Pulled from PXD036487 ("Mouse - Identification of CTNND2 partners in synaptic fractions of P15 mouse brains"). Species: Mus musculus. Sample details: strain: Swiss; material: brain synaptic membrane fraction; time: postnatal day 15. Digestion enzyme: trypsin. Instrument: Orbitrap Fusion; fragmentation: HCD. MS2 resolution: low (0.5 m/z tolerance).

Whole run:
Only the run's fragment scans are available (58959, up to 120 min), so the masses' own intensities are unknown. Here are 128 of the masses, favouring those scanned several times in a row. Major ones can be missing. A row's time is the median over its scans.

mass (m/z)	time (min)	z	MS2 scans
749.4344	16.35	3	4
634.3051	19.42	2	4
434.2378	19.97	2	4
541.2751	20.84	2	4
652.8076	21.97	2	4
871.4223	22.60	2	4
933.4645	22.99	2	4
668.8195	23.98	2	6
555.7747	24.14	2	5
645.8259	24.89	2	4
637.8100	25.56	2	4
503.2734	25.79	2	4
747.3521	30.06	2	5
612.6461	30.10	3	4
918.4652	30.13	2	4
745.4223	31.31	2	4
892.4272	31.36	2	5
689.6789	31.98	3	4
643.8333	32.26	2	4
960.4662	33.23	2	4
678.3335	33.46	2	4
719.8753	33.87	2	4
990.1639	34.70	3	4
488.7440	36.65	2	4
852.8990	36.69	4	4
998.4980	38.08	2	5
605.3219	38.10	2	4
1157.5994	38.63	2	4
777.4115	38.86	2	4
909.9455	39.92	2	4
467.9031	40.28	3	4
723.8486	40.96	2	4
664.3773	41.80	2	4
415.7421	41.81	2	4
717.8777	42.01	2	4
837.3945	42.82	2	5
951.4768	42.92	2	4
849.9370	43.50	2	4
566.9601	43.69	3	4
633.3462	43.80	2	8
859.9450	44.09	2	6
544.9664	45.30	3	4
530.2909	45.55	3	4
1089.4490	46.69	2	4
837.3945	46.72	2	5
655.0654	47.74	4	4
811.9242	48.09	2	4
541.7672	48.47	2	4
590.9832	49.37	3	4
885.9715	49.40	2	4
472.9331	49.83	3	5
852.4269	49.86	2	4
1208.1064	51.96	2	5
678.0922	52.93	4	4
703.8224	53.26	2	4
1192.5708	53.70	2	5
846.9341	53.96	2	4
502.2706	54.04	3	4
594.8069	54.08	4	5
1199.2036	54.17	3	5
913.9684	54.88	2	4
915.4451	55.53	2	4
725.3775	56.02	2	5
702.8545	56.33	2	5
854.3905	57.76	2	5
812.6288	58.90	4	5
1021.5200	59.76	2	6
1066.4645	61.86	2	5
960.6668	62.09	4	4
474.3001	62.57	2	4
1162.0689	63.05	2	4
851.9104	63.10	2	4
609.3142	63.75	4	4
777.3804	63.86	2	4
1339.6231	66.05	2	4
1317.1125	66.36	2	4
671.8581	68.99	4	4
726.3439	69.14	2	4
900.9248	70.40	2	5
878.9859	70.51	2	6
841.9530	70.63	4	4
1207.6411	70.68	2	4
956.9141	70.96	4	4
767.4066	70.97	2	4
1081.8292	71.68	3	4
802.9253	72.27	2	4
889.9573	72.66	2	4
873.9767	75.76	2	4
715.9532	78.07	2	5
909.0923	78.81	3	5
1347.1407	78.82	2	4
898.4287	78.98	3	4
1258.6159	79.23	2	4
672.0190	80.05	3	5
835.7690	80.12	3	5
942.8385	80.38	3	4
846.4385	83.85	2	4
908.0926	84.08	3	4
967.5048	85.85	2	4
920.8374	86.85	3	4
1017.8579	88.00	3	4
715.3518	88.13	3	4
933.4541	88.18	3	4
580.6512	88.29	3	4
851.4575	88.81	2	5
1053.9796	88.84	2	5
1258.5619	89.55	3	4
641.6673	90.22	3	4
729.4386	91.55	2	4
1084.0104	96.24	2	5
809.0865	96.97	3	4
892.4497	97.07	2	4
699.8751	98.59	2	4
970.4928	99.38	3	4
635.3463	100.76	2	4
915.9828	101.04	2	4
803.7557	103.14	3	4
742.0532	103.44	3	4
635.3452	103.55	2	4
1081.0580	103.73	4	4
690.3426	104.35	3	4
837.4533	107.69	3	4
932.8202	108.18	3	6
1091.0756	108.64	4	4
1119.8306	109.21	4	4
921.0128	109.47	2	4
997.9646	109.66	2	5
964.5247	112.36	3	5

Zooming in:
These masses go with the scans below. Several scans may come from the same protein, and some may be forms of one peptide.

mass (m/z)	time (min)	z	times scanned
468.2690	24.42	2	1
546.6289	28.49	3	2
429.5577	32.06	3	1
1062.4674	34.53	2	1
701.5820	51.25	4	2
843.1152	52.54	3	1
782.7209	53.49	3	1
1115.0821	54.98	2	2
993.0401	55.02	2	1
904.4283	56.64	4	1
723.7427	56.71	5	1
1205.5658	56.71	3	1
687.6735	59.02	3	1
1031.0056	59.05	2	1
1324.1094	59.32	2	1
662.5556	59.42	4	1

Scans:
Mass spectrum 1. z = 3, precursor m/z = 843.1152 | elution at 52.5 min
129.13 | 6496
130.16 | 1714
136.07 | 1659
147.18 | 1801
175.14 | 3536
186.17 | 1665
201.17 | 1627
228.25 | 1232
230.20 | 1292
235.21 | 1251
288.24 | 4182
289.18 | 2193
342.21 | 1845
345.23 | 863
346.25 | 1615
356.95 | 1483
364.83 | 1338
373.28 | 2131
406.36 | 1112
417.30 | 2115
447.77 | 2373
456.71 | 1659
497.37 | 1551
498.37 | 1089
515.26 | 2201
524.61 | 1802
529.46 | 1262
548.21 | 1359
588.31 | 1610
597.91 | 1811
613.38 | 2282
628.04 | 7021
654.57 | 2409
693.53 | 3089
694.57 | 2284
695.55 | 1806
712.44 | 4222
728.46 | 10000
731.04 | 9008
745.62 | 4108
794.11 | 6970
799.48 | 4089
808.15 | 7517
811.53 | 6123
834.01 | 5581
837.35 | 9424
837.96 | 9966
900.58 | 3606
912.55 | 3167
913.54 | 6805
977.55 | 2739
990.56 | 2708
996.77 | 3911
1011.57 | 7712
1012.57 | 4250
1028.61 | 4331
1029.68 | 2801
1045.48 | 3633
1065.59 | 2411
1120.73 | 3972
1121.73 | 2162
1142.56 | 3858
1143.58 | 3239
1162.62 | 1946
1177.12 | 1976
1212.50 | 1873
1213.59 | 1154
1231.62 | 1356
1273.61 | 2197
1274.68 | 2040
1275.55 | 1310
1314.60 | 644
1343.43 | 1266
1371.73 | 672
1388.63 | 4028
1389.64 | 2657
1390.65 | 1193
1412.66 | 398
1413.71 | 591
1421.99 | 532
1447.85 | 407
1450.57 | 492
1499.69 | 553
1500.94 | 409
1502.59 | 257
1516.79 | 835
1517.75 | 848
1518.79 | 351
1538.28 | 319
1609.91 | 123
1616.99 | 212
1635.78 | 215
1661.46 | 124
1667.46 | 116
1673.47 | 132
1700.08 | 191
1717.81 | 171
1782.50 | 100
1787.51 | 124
Peak identities:
175.14 y1 +R
288.24 y2 +I
417.30 y3 +E
728.46 y6 +PTI
364.83 y6++
799.48 y7 +A
913.54 y8 +N
1028.61 y9 +D
515.26 y9++
1142.56 y10 +N
1273.61 y11 +M
1388.63 y12 +D
1516.79 y13 +K
613.38 b6
712.44 b7 +V
356.95 b7++
811.53 b8 +V
406.36 b8++
912.55 b9 +T
1011.57 b10 +V
628.04 b12++ +KD
693.53 b13++ +M
808.15 b15++ +ND
900.58 b17++ +NA
1120.73 b21++
1177.12 b22++ +I
1371.73 y12-NH3
990.56 b19-H2O++
456.71 b9++ or b13-H2O+++
497.37 b5-NH3 or b10-H2O++
837.35 parent-H2O+++
1012.57 b10 isotope
1029.68 y9 isotope
1143.58 y10 isotope
1274.68 y11 isotope
1389.64 y12 isotope
1517.75 y13 isotope
Putative IDs:
1) SARAQVVVTVKDMNDNAPTIEIR: 99%
From: Protocadherin 1 (Pcdh1, F7BJK1)

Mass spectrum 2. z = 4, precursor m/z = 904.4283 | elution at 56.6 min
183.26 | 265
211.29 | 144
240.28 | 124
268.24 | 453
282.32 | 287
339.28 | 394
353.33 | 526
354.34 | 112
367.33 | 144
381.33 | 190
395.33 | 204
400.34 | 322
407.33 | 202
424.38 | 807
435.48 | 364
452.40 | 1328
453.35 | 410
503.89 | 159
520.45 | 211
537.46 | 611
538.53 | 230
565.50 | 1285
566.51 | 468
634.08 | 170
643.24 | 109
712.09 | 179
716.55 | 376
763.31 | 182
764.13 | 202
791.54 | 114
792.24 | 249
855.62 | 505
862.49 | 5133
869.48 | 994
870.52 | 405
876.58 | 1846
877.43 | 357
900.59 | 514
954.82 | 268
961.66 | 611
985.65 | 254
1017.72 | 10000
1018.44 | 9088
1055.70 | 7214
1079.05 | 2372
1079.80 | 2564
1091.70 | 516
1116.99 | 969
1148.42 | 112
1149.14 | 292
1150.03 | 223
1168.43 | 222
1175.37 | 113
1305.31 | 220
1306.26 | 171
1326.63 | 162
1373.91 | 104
Peak identities:
400.34 y4
869.48 y8
855.62 y16++
961.66 y18++ +PD
1017.72 y27+++
1079.05 y29+++ +AL
1116.99 y30+++ +L
1149.14 y31+++ +P
268.24 b3 +LGP
381.33 b4 +L
452.40 b5 +A
565.50 b6 +L
791.54 b8 +PE
1305.31 b24++
353.33 a4
424.38 a5
537.46 a6
453.35 b5 isotope
566.51 b6 isotope
870.52 y8 isotope
Putative IDs:
1) LGPLALPEDHYERTTPDGSIGEMEHPENEPAGR: 90%
From: a variant or close relative of Protocadherin 1 (Pcdh1, F7BJK1)

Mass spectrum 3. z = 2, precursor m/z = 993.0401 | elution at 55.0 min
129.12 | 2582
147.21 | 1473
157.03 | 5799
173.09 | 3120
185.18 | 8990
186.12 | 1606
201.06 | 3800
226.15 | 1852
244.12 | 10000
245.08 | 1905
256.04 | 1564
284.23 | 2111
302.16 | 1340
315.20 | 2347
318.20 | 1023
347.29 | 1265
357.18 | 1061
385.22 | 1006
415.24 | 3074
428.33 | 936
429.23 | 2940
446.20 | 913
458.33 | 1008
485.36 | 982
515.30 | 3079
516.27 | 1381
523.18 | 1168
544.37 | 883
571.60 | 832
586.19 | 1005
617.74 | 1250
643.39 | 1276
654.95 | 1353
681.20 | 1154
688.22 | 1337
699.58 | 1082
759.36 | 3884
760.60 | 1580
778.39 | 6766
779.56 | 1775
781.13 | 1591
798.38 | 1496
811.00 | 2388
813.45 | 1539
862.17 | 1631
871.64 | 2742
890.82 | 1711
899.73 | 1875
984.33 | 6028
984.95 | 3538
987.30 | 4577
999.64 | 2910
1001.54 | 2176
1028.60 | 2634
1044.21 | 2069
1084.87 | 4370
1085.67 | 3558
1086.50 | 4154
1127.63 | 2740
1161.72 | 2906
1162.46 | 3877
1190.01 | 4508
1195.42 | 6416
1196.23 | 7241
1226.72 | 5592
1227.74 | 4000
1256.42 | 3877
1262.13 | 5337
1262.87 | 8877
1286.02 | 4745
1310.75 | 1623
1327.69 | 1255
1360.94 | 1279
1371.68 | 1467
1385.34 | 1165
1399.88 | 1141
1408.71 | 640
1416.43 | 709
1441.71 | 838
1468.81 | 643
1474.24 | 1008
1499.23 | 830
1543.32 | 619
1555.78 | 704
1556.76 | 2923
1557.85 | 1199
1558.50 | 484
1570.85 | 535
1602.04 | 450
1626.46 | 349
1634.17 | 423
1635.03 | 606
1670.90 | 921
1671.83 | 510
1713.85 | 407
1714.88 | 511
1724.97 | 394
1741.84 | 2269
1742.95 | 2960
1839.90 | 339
Peak identities:
147.21 y1 +K
244.12 y2 +P
315.20 y3 +A
429.23 y4 +N
544.37 y5 +D
759.36 y7 +TN
987.30 y9 +LD
1086.50 y10 +V
1555.78 y14
778.39 y14++
798.38 b8
1226.72 b12
1327.69 b13 +T
1441.71 b14 +N
1556.76 b15 +D
1670.90 b16 +N
1741.84 b17 +A
129.12 y1-H2O
226.15 y2-H2O
485.36 y9-H2O++
1310.75 b13-NH3
1724.97 b17-NH3
515.30 a6
1713.85 a17
984.33 parent-H2O++
984.95 parent-NH3++
1227.74 b12 isotope
1557.85 b15 isotope
1671.83 b16 isotope
1742.95 b17 isotope
Putative IDs:
1) ASSALLRVTVLDTNDNAPK: 99%
From: Protocadherin 1 (Pcdh1, F7BJK1)

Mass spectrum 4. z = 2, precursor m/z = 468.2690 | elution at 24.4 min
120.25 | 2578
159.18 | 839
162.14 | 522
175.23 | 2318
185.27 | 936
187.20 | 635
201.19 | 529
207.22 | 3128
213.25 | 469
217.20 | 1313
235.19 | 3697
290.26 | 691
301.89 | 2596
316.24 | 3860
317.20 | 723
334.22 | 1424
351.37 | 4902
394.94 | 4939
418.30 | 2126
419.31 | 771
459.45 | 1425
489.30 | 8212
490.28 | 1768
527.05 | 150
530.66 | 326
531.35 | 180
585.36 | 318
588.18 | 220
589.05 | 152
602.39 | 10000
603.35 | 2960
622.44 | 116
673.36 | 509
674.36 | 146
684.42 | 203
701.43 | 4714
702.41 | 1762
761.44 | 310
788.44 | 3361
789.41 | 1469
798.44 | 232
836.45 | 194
Peak identities:
175.23 y1 +R
290.26 y2 +D
418.30 y3 +K
489.30 y4 +A
602.39 y5 +L
301.89 y5++
701.43 y6 +V
351.37 y6++
788.44 y7 +S
394.94 y7++
235.19 b2 +FS
334.22 b3 +V
761.44 b7
585.36 y5-NH3
684.42 y6-NH3
217.20 b2-H2O
316.24 b3-H2O
207.22 a2
459.45 parent-H2O++
490.28 y4 isotope
603.35 y5 isotope
702.41 y6 isotope
789.41 y7 isotope
Putative IDs:
1) FSVLAKDR: 99%
From: Protocadherin 1 (Pcdh1, F7BJK1)

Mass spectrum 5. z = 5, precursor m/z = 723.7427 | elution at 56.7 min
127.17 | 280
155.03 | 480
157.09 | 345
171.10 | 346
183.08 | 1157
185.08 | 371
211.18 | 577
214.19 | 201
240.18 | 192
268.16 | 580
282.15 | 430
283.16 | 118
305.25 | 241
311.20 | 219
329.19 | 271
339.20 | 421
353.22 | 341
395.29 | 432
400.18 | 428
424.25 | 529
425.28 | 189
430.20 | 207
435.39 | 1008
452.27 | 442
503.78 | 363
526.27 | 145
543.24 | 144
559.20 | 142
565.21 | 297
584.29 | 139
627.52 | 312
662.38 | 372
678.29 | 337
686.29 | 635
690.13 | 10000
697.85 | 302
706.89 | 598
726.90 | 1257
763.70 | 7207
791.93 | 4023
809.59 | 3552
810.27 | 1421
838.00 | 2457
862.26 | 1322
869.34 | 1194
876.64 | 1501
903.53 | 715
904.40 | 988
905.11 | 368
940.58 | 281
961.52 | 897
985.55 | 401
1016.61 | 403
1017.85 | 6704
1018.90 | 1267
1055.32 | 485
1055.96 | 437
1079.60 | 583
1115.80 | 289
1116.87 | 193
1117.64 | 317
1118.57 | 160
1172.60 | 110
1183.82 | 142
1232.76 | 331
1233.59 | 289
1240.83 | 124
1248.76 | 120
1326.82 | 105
Same neutral mass as scan 2, at another charge and at about the same time. Shared peaks include scan 2's b3, b5, y4, y8, y18++ and y27+++.
Peak identities:
400.18 y4
869.34 y8
435.39 y8++
503.78 y9++ +H
726.90 y13++
961.52 y18++
1017.85 y27+++
1055.32 y28+++ +L
171.10 b2 +LG
268.16 b3 +P
452.27 b5 +LA
662.38 b7 +LP
157.09 y1-H2O
214.19 y2-H2O
1117.64 y10-H2O
1016.61 b19-H2O++
353.22 a4
424.25 a5
1118.57 y10-H2O isotope
Putative IDs:
1) LGPLALPEDHYERTTPDGSIGEMEHPENEPAGR: 90%
From: a variant or close relative of Protocadherin 1 (Pcdh1, F7BJK1)

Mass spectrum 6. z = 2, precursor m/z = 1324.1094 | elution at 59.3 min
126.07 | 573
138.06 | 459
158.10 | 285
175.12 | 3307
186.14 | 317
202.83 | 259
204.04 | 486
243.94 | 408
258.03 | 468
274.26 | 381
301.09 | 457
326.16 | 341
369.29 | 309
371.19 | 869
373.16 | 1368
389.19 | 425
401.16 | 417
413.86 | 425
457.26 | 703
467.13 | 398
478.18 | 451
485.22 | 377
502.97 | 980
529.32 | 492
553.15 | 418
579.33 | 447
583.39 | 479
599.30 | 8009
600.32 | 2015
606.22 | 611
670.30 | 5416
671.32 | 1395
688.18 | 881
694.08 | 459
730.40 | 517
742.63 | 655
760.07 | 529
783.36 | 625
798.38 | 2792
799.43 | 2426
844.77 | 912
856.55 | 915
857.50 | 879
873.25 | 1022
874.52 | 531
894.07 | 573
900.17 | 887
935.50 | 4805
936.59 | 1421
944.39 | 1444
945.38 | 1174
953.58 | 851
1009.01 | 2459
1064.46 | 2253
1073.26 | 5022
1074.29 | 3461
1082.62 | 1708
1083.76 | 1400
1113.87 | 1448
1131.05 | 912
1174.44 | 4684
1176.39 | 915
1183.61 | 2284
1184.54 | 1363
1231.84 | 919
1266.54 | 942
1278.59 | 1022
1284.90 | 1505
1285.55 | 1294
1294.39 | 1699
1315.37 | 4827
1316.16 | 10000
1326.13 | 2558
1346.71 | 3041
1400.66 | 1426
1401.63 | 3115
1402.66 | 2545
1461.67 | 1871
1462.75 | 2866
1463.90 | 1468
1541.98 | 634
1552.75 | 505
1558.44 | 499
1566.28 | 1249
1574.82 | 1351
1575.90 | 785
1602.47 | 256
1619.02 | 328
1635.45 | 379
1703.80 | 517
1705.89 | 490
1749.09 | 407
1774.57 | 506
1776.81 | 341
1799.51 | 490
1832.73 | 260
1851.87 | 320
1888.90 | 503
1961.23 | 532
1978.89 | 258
Peak identities:
175.12 y1 +R
274.26 y2 +V
373.16 y3 +V
599.30 y5 +PE
670.30 y6 +A
798.38 y7 +Q
935.50 y8 +H
1082.62 y9 +F
1183.61 y10 +T
1346.71 y11 +Y
1461.67 y12 +D
1574.82 y13 +I
1703.80 y14 +E
1888.90 y16 +NA
1009.01 y18++ +GA
1174.44 y21++ +SDQ
1231.84 y22++ +D
186.14 b2 +AN
301.09 b3 +D
688.18 b7
873.25 b9 +AN
944.39 b10 +A
371.19 b4-NH3
1832.73 b17-NH3
1073.26 b11 or y19++
1315.37 parent-H2O++
600.32 y5 isotope
671.32 y6 isotope
936.59 y8 isotope
1083.76 y9 isotope
1184.54 y10 isotope
1575.90 y13 isotope
Putative IDs:
1) ANDSDQGANAEIDYTFHQAPEVVR: 99%
From: Protocadherin 1 (Pcdh1, F7BJK1)

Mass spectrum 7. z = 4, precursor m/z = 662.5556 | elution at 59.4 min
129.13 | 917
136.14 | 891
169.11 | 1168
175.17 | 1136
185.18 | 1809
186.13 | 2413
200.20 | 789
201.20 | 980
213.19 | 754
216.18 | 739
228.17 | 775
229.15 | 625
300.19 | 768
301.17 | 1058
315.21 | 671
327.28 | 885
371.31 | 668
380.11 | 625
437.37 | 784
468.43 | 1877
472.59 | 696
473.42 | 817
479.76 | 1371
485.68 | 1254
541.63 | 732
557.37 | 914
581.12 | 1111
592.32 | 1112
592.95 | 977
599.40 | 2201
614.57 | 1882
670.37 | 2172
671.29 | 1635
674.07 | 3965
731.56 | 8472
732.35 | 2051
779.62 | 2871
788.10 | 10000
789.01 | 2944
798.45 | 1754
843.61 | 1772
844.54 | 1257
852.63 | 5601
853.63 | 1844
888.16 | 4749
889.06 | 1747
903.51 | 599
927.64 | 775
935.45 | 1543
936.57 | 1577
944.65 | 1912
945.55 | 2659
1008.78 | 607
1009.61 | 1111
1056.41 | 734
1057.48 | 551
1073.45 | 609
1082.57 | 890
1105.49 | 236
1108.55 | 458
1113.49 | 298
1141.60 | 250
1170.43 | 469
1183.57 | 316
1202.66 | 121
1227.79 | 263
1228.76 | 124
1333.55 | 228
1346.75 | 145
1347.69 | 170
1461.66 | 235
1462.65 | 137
Same neutral mass as scan 6, at another charge and at about the same time. Shared peaks include that scan's y5, y6, y7, y8, y9, y10, y11 and y12.
Peak identities:
175.17 y1 +R
599.40 y5
300.19 y5++
670.37 y6 +A
798.45 y7 +Q
935.45 y8 +H
468.43 y8++
1082.57 y9 +F
1183.57 y10 +T
1346.75 y11 +Y
674.07 y11++
1461.66 y12 +D
731.56 y12++
788.10 y13++ +I
852.63 y14++ +E
888.16 y15++ +A
186.13 b2 +AN
301.17 b3 +D
843.61 y14-H2O++
169.11 b2-NH3
1056.41 b11-NH3
592.32 y10++ or y15+++
136.14 Imm-Y
1057.48 b11-NH3 isotope
1462.65 y12 isotope
Putative IDs:
1) ANDSDQGANAEIDYTFHQAPEVVR: 99%
From: Protocadherin 1 (Pcdh1, F7BJK1)

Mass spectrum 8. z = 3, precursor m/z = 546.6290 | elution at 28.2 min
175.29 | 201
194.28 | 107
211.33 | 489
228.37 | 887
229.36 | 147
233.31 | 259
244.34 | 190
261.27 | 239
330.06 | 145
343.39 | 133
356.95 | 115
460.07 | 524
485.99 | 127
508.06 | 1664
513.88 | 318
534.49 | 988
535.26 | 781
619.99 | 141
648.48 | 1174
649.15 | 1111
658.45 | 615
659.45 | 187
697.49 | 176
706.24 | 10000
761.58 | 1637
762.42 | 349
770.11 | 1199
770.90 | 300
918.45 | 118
Peak identities:
175.29 y1 +R
534.49 y10++
648.48 y13++ +GGN
706.24 y14++ +D
770.11 y15++ +Q
513.88 y15+++
228.37 b2 +VQ
211.33 b2-NH3
Putative IDs:
1) VQDGGNPPRASSALLR: 90%
From: Protocadherin 1 (Pcdh1, F7BJK1)

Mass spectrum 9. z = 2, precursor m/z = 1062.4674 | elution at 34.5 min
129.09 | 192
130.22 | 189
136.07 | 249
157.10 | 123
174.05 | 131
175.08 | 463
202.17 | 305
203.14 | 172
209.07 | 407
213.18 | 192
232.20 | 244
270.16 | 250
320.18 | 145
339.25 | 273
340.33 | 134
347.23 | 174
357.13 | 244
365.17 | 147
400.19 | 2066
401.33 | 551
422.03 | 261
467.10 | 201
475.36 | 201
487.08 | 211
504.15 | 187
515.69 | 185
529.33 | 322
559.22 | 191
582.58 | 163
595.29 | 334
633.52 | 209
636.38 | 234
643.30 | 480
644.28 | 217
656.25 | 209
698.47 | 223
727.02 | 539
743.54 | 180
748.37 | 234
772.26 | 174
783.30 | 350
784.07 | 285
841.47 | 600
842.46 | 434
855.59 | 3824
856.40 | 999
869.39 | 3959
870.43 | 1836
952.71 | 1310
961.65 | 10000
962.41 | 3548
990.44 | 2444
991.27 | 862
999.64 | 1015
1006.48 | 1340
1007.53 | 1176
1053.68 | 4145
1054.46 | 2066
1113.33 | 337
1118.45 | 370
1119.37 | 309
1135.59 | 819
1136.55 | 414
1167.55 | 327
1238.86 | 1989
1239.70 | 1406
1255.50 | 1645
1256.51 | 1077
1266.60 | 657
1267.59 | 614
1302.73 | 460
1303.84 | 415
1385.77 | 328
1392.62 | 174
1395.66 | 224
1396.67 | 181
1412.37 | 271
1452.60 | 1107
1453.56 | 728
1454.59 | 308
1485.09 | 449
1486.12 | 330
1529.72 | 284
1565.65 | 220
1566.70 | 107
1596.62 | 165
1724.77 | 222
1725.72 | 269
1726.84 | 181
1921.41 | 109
Relative to scan 5, the neutral mass is about 1490.76 Da lighter. Shared peaks include scan 5's y4, y8, y13++ and y18++.
Peak identities:
232.20 y2 +GR
400.19 y4 +PA
529.33 y5 +E
643.30 y6 +N
772.26 y7 +E
869.39 y8 +P
1006.48 y9 +H
1135.59 y10 +E
1266.60 y11 +M
1395.66 y12 +E
698.47 y12++
1452.60 y13 +G
727.02 y13++
1565.65 y14 +I
783.30 y14++
855.59 y16++ +GS
961.65 y18++ +PD
559.22 b6
1255.50 b12
1724.77 b16
157.10 y1-H2O
1053.68 parent-H2O++
401.33 y4 isotope
870.43 y8 isotope
1136.55 y10 isotope
1256.51 b12 isotope
1267.59 y11 isotope
1396.67 y12 isotope
1566.70 y14 isotope
1725.72 b16 isotope
Putative IDs:
1) TTPDGSIGEMEHPENEPAGR: 99%
From: a variant or close relative of Protocadherin 1 (Pcdh1, F7BJK1)

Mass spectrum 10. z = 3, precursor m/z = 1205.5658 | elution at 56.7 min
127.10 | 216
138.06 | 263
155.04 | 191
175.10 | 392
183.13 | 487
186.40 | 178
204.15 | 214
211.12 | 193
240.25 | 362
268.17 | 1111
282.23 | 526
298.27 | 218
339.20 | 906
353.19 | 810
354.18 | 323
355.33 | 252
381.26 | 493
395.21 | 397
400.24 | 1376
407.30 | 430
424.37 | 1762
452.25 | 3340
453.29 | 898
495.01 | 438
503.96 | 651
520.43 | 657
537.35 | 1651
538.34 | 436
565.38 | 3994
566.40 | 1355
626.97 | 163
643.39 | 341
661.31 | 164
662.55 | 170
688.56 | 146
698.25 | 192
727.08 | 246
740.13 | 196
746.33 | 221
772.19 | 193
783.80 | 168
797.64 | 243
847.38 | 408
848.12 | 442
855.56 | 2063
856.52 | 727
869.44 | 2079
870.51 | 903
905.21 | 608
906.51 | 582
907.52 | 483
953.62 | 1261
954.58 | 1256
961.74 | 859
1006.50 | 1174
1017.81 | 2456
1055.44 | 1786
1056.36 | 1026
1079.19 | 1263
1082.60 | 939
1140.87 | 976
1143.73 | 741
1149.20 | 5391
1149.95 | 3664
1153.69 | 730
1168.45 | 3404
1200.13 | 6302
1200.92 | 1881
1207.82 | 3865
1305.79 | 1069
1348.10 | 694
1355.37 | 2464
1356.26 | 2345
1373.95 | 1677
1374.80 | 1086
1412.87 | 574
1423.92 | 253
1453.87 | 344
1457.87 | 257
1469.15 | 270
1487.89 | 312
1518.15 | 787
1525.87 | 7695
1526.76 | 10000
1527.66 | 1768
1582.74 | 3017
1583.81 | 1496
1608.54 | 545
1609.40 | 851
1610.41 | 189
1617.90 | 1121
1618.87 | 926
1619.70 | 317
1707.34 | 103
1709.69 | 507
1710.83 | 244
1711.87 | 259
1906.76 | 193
Same neutral mass as scan 5, in a different charge state and at about the same time. Recurring here: scan 5's b5, y4, y8, y9++, y13++, y18++, y27+++ and y28+++.
Peak identities:
175.10 y1 +R
400.24 y4 +PAG
643.39 y6 +NE
869.44 y8 +PE
1006.50 y9 +H
503.96 y9++
727.08 y13++
1709.69 y16 +GSI
855.56 y16++
961.74 y18++ +PD
1140.87 y21++ +RTT
1355.37 y24++ +HYE
1412.87 y25++ +D
1525.87 y27++ +PE
1017.81 y27+++
1055.44 y28+++ +L
1617.90 y29++ +A
1079.19 y29+++
1149.20 y31+++ +PL
268.17 b3 +LGP
381.26 b4 +L
452.25 b5 +A
565.38 b6 +L
906.51 b9 +PED
746.33 b13++
953.62 b17++
1373.95 b25++
240.25 a3
353.19 a4
424.37 a5
537.35 a6
453.29 b5 isotope
566.40 b6 isotope
870.51 y8 isotope
1710.83 y16 isotope
Putative IDs:
1) LGPLALPEDHYERTTPDGSIGEMEHPENEPAGR: 99%
From: a variant or close relative of Protocadherin 1 (Pcdh1, F7BJK1)

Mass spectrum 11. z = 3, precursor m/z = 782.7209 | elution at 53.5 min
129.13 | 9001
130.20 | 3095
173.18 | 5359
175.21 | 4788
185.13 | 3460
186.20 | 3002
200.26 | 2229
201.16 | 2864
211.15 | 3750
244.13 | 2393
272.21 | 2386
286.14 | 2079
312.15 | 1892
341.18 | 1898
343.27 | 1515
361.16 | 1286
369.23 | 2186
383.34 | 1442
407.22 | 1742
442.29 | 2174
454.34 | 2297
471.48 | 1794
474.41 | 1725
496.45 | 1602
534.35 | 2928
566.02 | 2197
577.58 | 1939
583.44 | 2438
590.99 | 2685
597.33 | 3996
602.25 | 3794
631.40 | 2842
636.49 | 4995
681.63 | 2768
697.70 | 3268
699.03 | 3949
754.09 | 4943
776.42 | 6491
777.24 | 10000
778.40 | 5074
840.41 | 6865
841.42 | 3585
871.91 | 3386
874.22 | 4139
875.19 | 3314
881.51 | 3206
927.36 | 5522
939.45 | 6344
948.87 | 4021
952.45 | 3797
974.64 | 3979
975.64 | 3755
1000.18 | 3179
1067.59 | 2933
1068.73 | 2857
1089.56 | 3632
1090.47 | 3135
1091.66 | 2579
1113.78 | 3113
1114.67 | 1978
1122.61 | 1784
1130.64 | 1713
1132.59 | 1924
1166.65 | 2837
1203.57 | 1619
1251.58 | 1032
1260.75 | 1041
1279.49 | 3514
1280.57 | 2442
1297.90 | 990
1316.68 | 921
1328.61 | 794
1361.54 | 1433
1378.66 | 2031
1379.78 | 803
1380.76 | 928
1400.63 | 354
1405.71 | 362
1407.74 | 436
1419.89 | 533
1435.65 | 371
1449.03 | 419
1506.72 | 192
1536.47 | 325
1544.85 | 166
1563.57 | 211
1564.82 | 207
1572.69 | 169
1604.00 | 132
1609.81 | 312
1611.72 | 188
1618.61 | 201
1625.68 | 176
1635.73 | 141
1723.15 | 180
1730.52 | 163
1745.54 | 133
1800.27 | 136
Peak identities:
175.21 y1 +R
272.21 y2 +P
369.23 y3 +P
185.13 y3++
597.33 y6 +GGN
840.41 y8 +QD
939.45 y9 +V
1067.59 y10 +K
534.35 y10++
590.99 y11++ +I
697.70 y13++ +LT
286.14 b2 +ER
952.45 b7
1166.65 b9 +LT
1279.49 b10 +I
1407.74 b11 +K
1506.72 b12 +V
754.09 b12++
631.40 b10-H2O++
841.42 y8 isotope
1280.57 b10 isotope
Putative IDs:
1) ERWDSYDLTIKVQDGGNPPR: 99%
From: Protocadherin 1 (Pcdh1, F7BJK1)

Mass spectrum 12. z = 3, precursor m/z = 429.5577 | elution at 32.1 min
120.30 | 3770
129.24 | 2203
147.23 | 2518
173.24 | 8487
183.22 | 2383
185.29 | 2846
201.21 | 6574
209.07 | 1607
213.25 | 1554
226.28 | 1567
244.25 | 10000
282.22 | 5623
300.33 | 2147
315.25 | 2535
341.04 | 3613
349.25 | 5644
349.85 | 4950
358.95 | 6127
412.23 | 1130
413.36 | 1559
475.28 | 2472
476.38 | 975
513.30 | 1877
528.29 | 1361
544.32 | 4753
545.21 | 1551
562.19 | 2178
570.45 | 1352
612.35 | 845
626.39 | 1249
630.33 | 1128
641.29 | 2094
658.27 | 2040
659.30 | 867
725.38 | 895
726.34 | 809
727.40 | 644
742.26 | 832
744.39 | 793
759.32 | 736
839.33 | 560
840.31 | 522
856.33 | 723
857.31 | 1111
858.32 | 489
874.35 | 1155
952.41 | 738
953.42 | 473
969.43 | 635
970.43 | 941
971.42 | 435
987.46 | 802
Against scan 3, this peptide measures about 698.41 Da lighter. Recurring here: scan 3's y1, y2, y3, y5, y7 and y9. Shifted by that mass: scan 3's b12 to 528.29 (b5 here).
Peak identities:
147.23 y1 +K
244.25 y2 +P
315.25 y3 +A
544.32 y5 +DN
658.27 y6 +N
759.32 y7 +T
874.35 y8 +D
987.46 y9 +L
201.21 b2 +VT
300.33 b3 +V
413.36 b4 +L
528.29 b5 +D
129.24 y1-H2O
226.28 y2-H2O
412.23 y4-NH3
183.22 b2-H2O
282.22 b3-H2O
513.30 b10-H2O++
173.24 a2
545.21 y5 isotope
659.30 y6 isotope
Putative IDs:
1) VTVLDTNDNAPK: 99%
From: Protocadherin 1 (Pcdh1, F7BJK1)

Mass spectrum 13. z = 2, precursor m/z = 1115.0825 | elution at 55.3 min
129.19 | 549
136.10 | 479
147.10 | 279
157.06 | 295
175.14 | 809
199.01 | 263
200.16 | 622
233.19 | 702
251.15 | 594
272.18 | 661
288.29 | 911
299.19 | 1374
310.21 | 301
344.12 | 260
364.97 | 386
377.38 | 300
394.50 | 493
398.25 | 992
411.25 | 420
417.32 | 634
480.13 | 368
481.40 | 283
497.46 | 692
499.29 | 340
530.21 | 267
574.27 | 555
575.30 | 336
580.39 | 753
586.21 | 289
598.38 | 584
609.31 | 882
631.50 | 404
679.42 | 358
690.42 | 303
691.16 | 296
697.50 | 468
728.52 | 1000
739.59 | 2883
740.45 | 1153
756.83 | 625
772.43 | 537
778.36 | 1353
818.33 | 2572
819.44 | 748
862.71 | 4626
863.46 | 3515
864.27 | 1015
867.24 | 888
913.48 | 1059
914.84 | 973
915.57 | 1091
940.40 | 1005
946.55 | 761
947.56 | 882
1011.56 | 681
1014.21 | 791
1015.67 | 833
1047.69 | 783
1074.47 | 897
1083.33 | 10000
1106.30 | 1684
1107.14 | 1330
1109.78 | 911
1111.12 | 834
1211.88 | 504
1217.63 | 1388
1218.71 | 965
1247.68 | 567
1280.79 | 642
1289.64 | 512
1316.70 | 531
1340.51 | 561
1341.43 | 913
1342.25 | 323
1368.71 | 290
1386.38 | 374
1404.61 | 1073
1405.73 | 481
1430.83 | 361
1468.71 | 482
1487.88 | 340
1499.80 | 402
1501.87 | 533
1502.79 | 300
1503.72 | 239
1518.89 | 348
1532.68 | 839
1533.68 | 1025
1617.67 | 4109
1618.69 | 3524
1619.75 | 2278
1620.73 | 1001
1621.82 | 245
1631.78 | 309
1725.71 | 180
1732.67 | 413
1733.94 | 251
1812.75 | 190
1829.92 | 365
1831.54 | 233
Relative to scan 1, the neutral mass is about 298.17 Da lighter. The peaks in common include that scan's y1, y2, y3, y6 and y8.
Peak identities:
175.14 y1 +R
288.29 y2 +I
417.32 y3 +E
530.21 y4 +I
631.50 y5 +T
728.52 y6 +P
913.48 y8 +NA
1289.64 y11 +M[+15.9949]ND
1404.61 y12 +D
1532.68 y13 +K
1631.78 y14 +V
867.24 y15++ +T
1015.67 y18++ +VVV
200.16 b2 +AQ
299.19 b3 +V
398.25 b4 +V
598.38 b6 +VT
697.50 b7 +V
940.40 b9 +KD
1316.70 b12 +M[+15.9949]ND
1430.83 b13 +N
1501.87 b14 +A
157.06 y1-H2O
1011.56 y9-NH3
580.39 b6-H2O
679.42 b7-H2O
1106.30 parent-H2O++
1405.73 y12 isotope
1502.79 b14 isotope
Putative IDs:
1) AQVVVTVKDM[+15.9949]NDNAPTIEIR: 99%
From: Protocadherin 1 (Pcdh1, F7BJK1)

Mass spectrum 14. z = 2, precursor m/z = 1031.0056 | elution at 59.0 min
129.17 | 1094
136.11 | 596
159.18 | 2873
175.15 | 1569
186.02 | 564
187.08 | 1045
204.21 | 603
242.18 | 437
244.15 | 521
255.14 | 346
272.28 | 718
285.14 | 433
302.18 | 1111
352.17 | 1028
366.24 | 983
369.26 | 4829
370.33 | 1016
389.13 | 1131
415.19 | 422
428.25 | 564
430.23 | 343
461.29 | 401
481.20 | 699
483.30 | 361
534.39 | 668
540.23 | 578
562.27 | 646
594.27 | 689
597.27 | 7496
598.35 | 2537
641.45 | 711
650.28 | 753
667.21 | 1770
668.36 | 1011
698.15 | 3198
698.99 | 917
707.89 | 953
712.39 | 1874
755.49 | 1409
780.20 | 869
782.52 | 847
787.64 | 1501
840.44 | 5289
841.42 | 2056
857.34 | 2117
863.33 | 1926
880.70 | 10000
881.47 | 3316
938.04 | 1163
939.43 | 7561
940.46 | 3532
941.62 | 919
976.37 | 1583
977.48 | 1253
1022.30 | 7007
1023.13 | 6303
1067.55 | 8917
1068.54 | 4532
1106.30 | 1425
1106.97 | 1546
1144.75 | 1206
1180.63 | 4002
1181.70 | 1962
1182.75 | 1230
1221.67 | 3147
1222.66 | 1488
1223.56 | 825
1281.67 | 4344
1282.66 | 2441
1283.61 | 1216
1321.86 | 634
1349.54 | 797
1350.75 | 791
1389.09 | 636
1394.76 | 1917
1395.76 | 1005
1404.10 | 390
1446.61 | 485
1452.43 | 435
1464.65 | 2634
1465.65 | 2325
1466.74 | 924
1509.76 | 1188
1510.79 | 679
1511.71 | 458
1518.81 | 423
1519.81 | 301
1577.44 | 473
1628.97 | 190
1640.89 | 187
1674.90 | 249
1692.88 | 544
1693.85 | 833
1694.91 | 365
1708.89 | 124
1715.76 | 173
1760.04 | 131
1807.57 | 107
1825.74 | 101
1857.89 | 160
Compared with scan 11, the neutral mass is about 285.14 Da lighter. Shared peaks include scan 11's y2, y3, y6, y8, y9, y10, y10++ and y13++. Shifted by that mass: scan 11's b7 to 667.21 (b5 here), b12 to 1221.67 (b10 here).
Peak identities:
175.15 y1 +R
272.28 y2 +P
369.26 y3 +P
483.30 y4 +N
540.23 y5 +G
597.27 y6 +G
712.39 y7 +D
840.44 y8 +Q
939.43 y9 +V
1067.55 y10 +K
534.39 y10++
1180.63 y11 +I
1281.67 y12 +T
641.45 y12++
1394.76 y13 +L
698.15 y13++
1509.76 y14 +D
755.49 y14++
880.70 y16++ +SY
938.04 y17++ +D
302.18 b2 +WD
389.13 b3 +S
667.21 b5 +YD
780.20 b6 +L
1221.67 b10
1349.54 b11 +Q
1464.65 b12 +D
1692.88 b15 +GGN
255.14 y2-NH3
352.17 y3-NH3
461.29 y9-H2O++
1857.89 y17-NH3
285.14 b2-NH3
650.28 b5-NH3
863.33 b7-H2O
976.37 b8-H2O
1446.61 b12-H2O
1674.90 b15-H2O
1022.30 parent-H2O++
136.11 Imm-Y
370.33 y3 isotope
598.35 y6 isotope
668.36 b5 isotope
841.42 y8 isotope
940.46 y9 isotope
977.48 b8-H2O isotope
1068.54 y10 isotope
1181.70 y11 isotope
1222.66 b10 isotope
1282.66 y12 isotope
1395.76 y13 isotope
1465.65 b12 isotope
1510.79 y14 isotope
Putative IDs:
1) WDSYDLTIKVQDGGNPPR: 99%
From: Protocadherin 1 (Pcdh1, F7BJK1)

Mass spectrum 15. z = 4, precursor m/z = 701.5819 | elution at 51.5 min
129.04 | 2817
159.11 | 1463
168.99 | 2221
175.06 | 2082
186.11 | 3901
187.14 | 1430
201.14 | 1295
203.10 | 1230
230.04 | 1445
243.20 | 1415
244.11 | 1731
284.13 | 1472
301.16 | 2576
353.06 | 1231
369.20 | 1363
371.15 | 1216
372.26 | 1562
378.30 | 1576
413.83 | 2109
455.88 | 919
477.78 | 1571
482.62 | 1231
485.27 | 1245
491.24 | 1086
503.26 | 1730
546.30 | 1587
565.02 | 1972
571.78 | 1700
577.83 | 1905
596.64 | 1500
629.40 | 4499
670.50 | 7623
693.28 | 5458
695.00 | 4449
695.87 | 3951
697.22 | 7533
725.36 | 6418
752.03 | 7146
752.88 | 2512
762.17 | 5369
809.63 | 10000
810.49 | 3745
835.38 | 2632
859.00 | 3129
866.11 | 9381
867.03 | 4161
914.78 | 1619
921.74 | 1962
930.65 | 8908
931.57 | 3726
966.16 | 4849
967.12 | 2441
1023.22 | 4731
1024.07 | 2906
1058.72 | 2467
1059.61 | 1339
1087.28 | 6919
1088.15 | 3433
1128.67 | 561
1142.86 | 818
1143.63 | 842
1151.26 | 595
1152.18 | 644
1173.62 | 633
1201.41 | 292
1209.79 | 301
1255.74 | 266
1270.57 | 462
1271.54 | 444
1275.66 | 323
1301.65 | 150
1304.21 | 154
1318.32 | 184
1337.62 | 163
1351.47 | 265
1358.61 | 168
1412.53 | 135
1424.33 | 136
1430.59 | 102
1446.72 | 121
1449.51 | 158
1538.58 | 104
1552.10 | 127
Against scan 6, the neutral mass is about 156.09 Da heavier. Recurring here: scan 6's b2, b3 and y1. Moved by the same mass, divided by the ion's charge: scan 6's y18++ to 1087.28 (y19++ here).
Peak identities:
175.06 y1 +R
378.30 y6++
413.83 y7++ +A
477.78 y8++ +Q
546.30 y9++ +H
670.50 y11++ +TF
752.03 y12++ +Y
809.63 y13++ +D
866.11 y14++ +I
577.83 y14+++
930.65 y15++ +E
966.16 y16++ +A
1023.22 y17++ +N
1058.72 y18++ +A
1087.28 y19++ +G
725.36 y19+++
1151.26 y20++ +Q
835.38 y22+++ +SD
186.11 b2 +AN
301.16 b3 +D
503.26 b5 +SD
1301.65 b13
168.99 b2-NH3
284.13 b3-NH3
371.15 b4-NH3
485.27 b5-H2O
697.22 parent-H2O++++
Putative IDs:
1) ANDSDQGANAEIDYTFHQAPEVVRR: 99%
From: Protocadherin 1 (Pcdh1, F7BJK1)

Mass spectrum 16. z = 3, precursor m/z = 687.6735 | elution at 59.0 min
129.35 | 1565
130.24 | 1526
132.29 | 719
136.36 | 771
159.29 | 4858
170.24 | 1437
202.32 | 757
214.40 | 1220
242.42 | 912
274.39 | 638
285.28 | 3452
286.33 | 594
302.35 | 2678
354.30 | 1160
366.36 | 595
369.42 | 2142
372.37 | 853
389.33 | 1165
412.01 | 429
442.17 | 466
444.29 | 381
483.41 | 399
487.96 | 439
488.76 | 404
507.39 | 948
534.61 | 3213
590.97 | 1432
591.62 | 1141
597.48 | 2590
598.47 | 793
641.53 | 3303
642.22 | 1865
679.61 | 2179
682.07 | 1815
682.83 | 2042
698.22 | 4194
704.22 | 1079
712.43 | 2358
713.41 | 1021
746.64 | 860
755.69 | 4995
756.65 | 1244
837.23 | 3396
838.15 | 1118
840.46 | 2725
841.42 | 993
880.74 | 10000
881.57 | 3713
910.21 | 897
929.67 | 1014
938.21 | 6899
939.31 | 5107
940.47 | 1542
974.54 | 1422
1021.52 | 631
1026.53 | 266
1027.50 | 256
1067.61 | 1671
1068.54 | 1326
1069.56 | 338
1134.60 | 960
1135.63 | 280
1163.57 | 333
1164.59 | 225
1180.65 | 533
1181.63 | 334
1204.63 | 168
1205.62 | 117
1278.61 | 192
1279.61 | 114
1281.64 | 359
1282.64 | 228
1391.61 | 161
The same neutral mass as scan 14, at another charge and at about the same time. The peaks in common include that scan's y10++, y11, y12, y12++, y13++, y14++, y16++ and y17++.
Peak identities:
369.42 y3 +PPR
483.41 y4 +N
242.42 y4++
597.48 y6 +GG
712.43 y7 +D
840.46 y8 +Q
1067.61 y10 +KV
534.61 y10++
1180.65 y11 +I
590.97 y11++
1281.64 y12 +T
641.53 y12++
698.22 y13++ +L
755.69 y14++ +D
837.23 y15++ +Y
880.74 y16++ +S
938.21 y17++ +D
302.35 b2 +WD
389.33 b3 +S
746.64 y14-H2O++
274.39 a2
682.07 parent-H2O+++
136.36 Imm-Y
159.29 Imm-W
598.47 y6 isotope
713.41 y7 isotope
841.42 y8 isotope
1068.54 y10 isotope
1181.63 y11 isotope
1282.64 y12 isotope
Putative IDs:
1) WDSYDLTIKVQDGGNPPR: 99%
From: Protocadherin 1 (Pcdh1, F7BJK1)

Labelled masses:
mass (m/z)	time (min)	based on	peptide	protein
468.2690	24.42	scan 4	FSVLAKDR	Pcdh1
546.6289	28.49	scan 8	VQDGGNPPRASSALLR	Pcdh1
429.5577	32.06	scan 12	VTVLDTNDNAPK	Pcdh1
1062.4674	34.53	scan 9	TTPDGSIGEMEHPENEPAGR	a variant or close relative of Pcdh1
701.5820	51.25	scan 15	ANDSDQGANAEIDYTFHQAPEVVRR	Pcdh1
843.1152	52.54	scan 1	SARAQVVVTVKDMNDNAPTIEIR	Pcdh1
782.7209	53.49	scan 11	ERWDSYDLTIKVQDGGNPPR	Pcdh1
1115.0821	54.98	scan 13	AQVVVTVKDM[+15.9949]NDNAPTIEIR	Pcdh1
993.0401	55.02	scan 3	ASSALLRVTVLDTNDNAPK	Pcdh1
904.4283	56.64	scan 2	LGPLALPEDHYERTTPDGSIGEMEHPENEPAGR	a variant or close relative of Pcdh1
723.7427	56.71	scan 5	LGPLALPEDHYERTTPDGSIGEMEHPENEPAGR	a variant or close relative of Pcdh1
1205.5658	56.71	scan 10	LGPLALPEDHYERTTPDGSIGEMEHPENEPAGR	a variant or close relative of Pcdh1
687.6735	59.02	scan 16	WDSYDLTIKVQDGGNPPR	Pcdh1
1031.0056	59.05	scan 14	WDSYDLTIKVQDGGNPPR	Pcdh1
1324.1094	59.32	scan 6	ANDSDQGANAEIDYTFHQAPEVVR	Pcdh1
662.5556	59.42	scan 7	ANDSDQGANAEIDYTFHQAPEVVR	Pcdh1

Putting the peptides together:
- Scans 1, 2, 3, 4, 5, 6, 7, 8, 9, 10, 11, 12, 13, 14, 15 and 16: 12 peptides of Protocadherin 1 (Pcdh1, F7BJK1) or of its close relatives.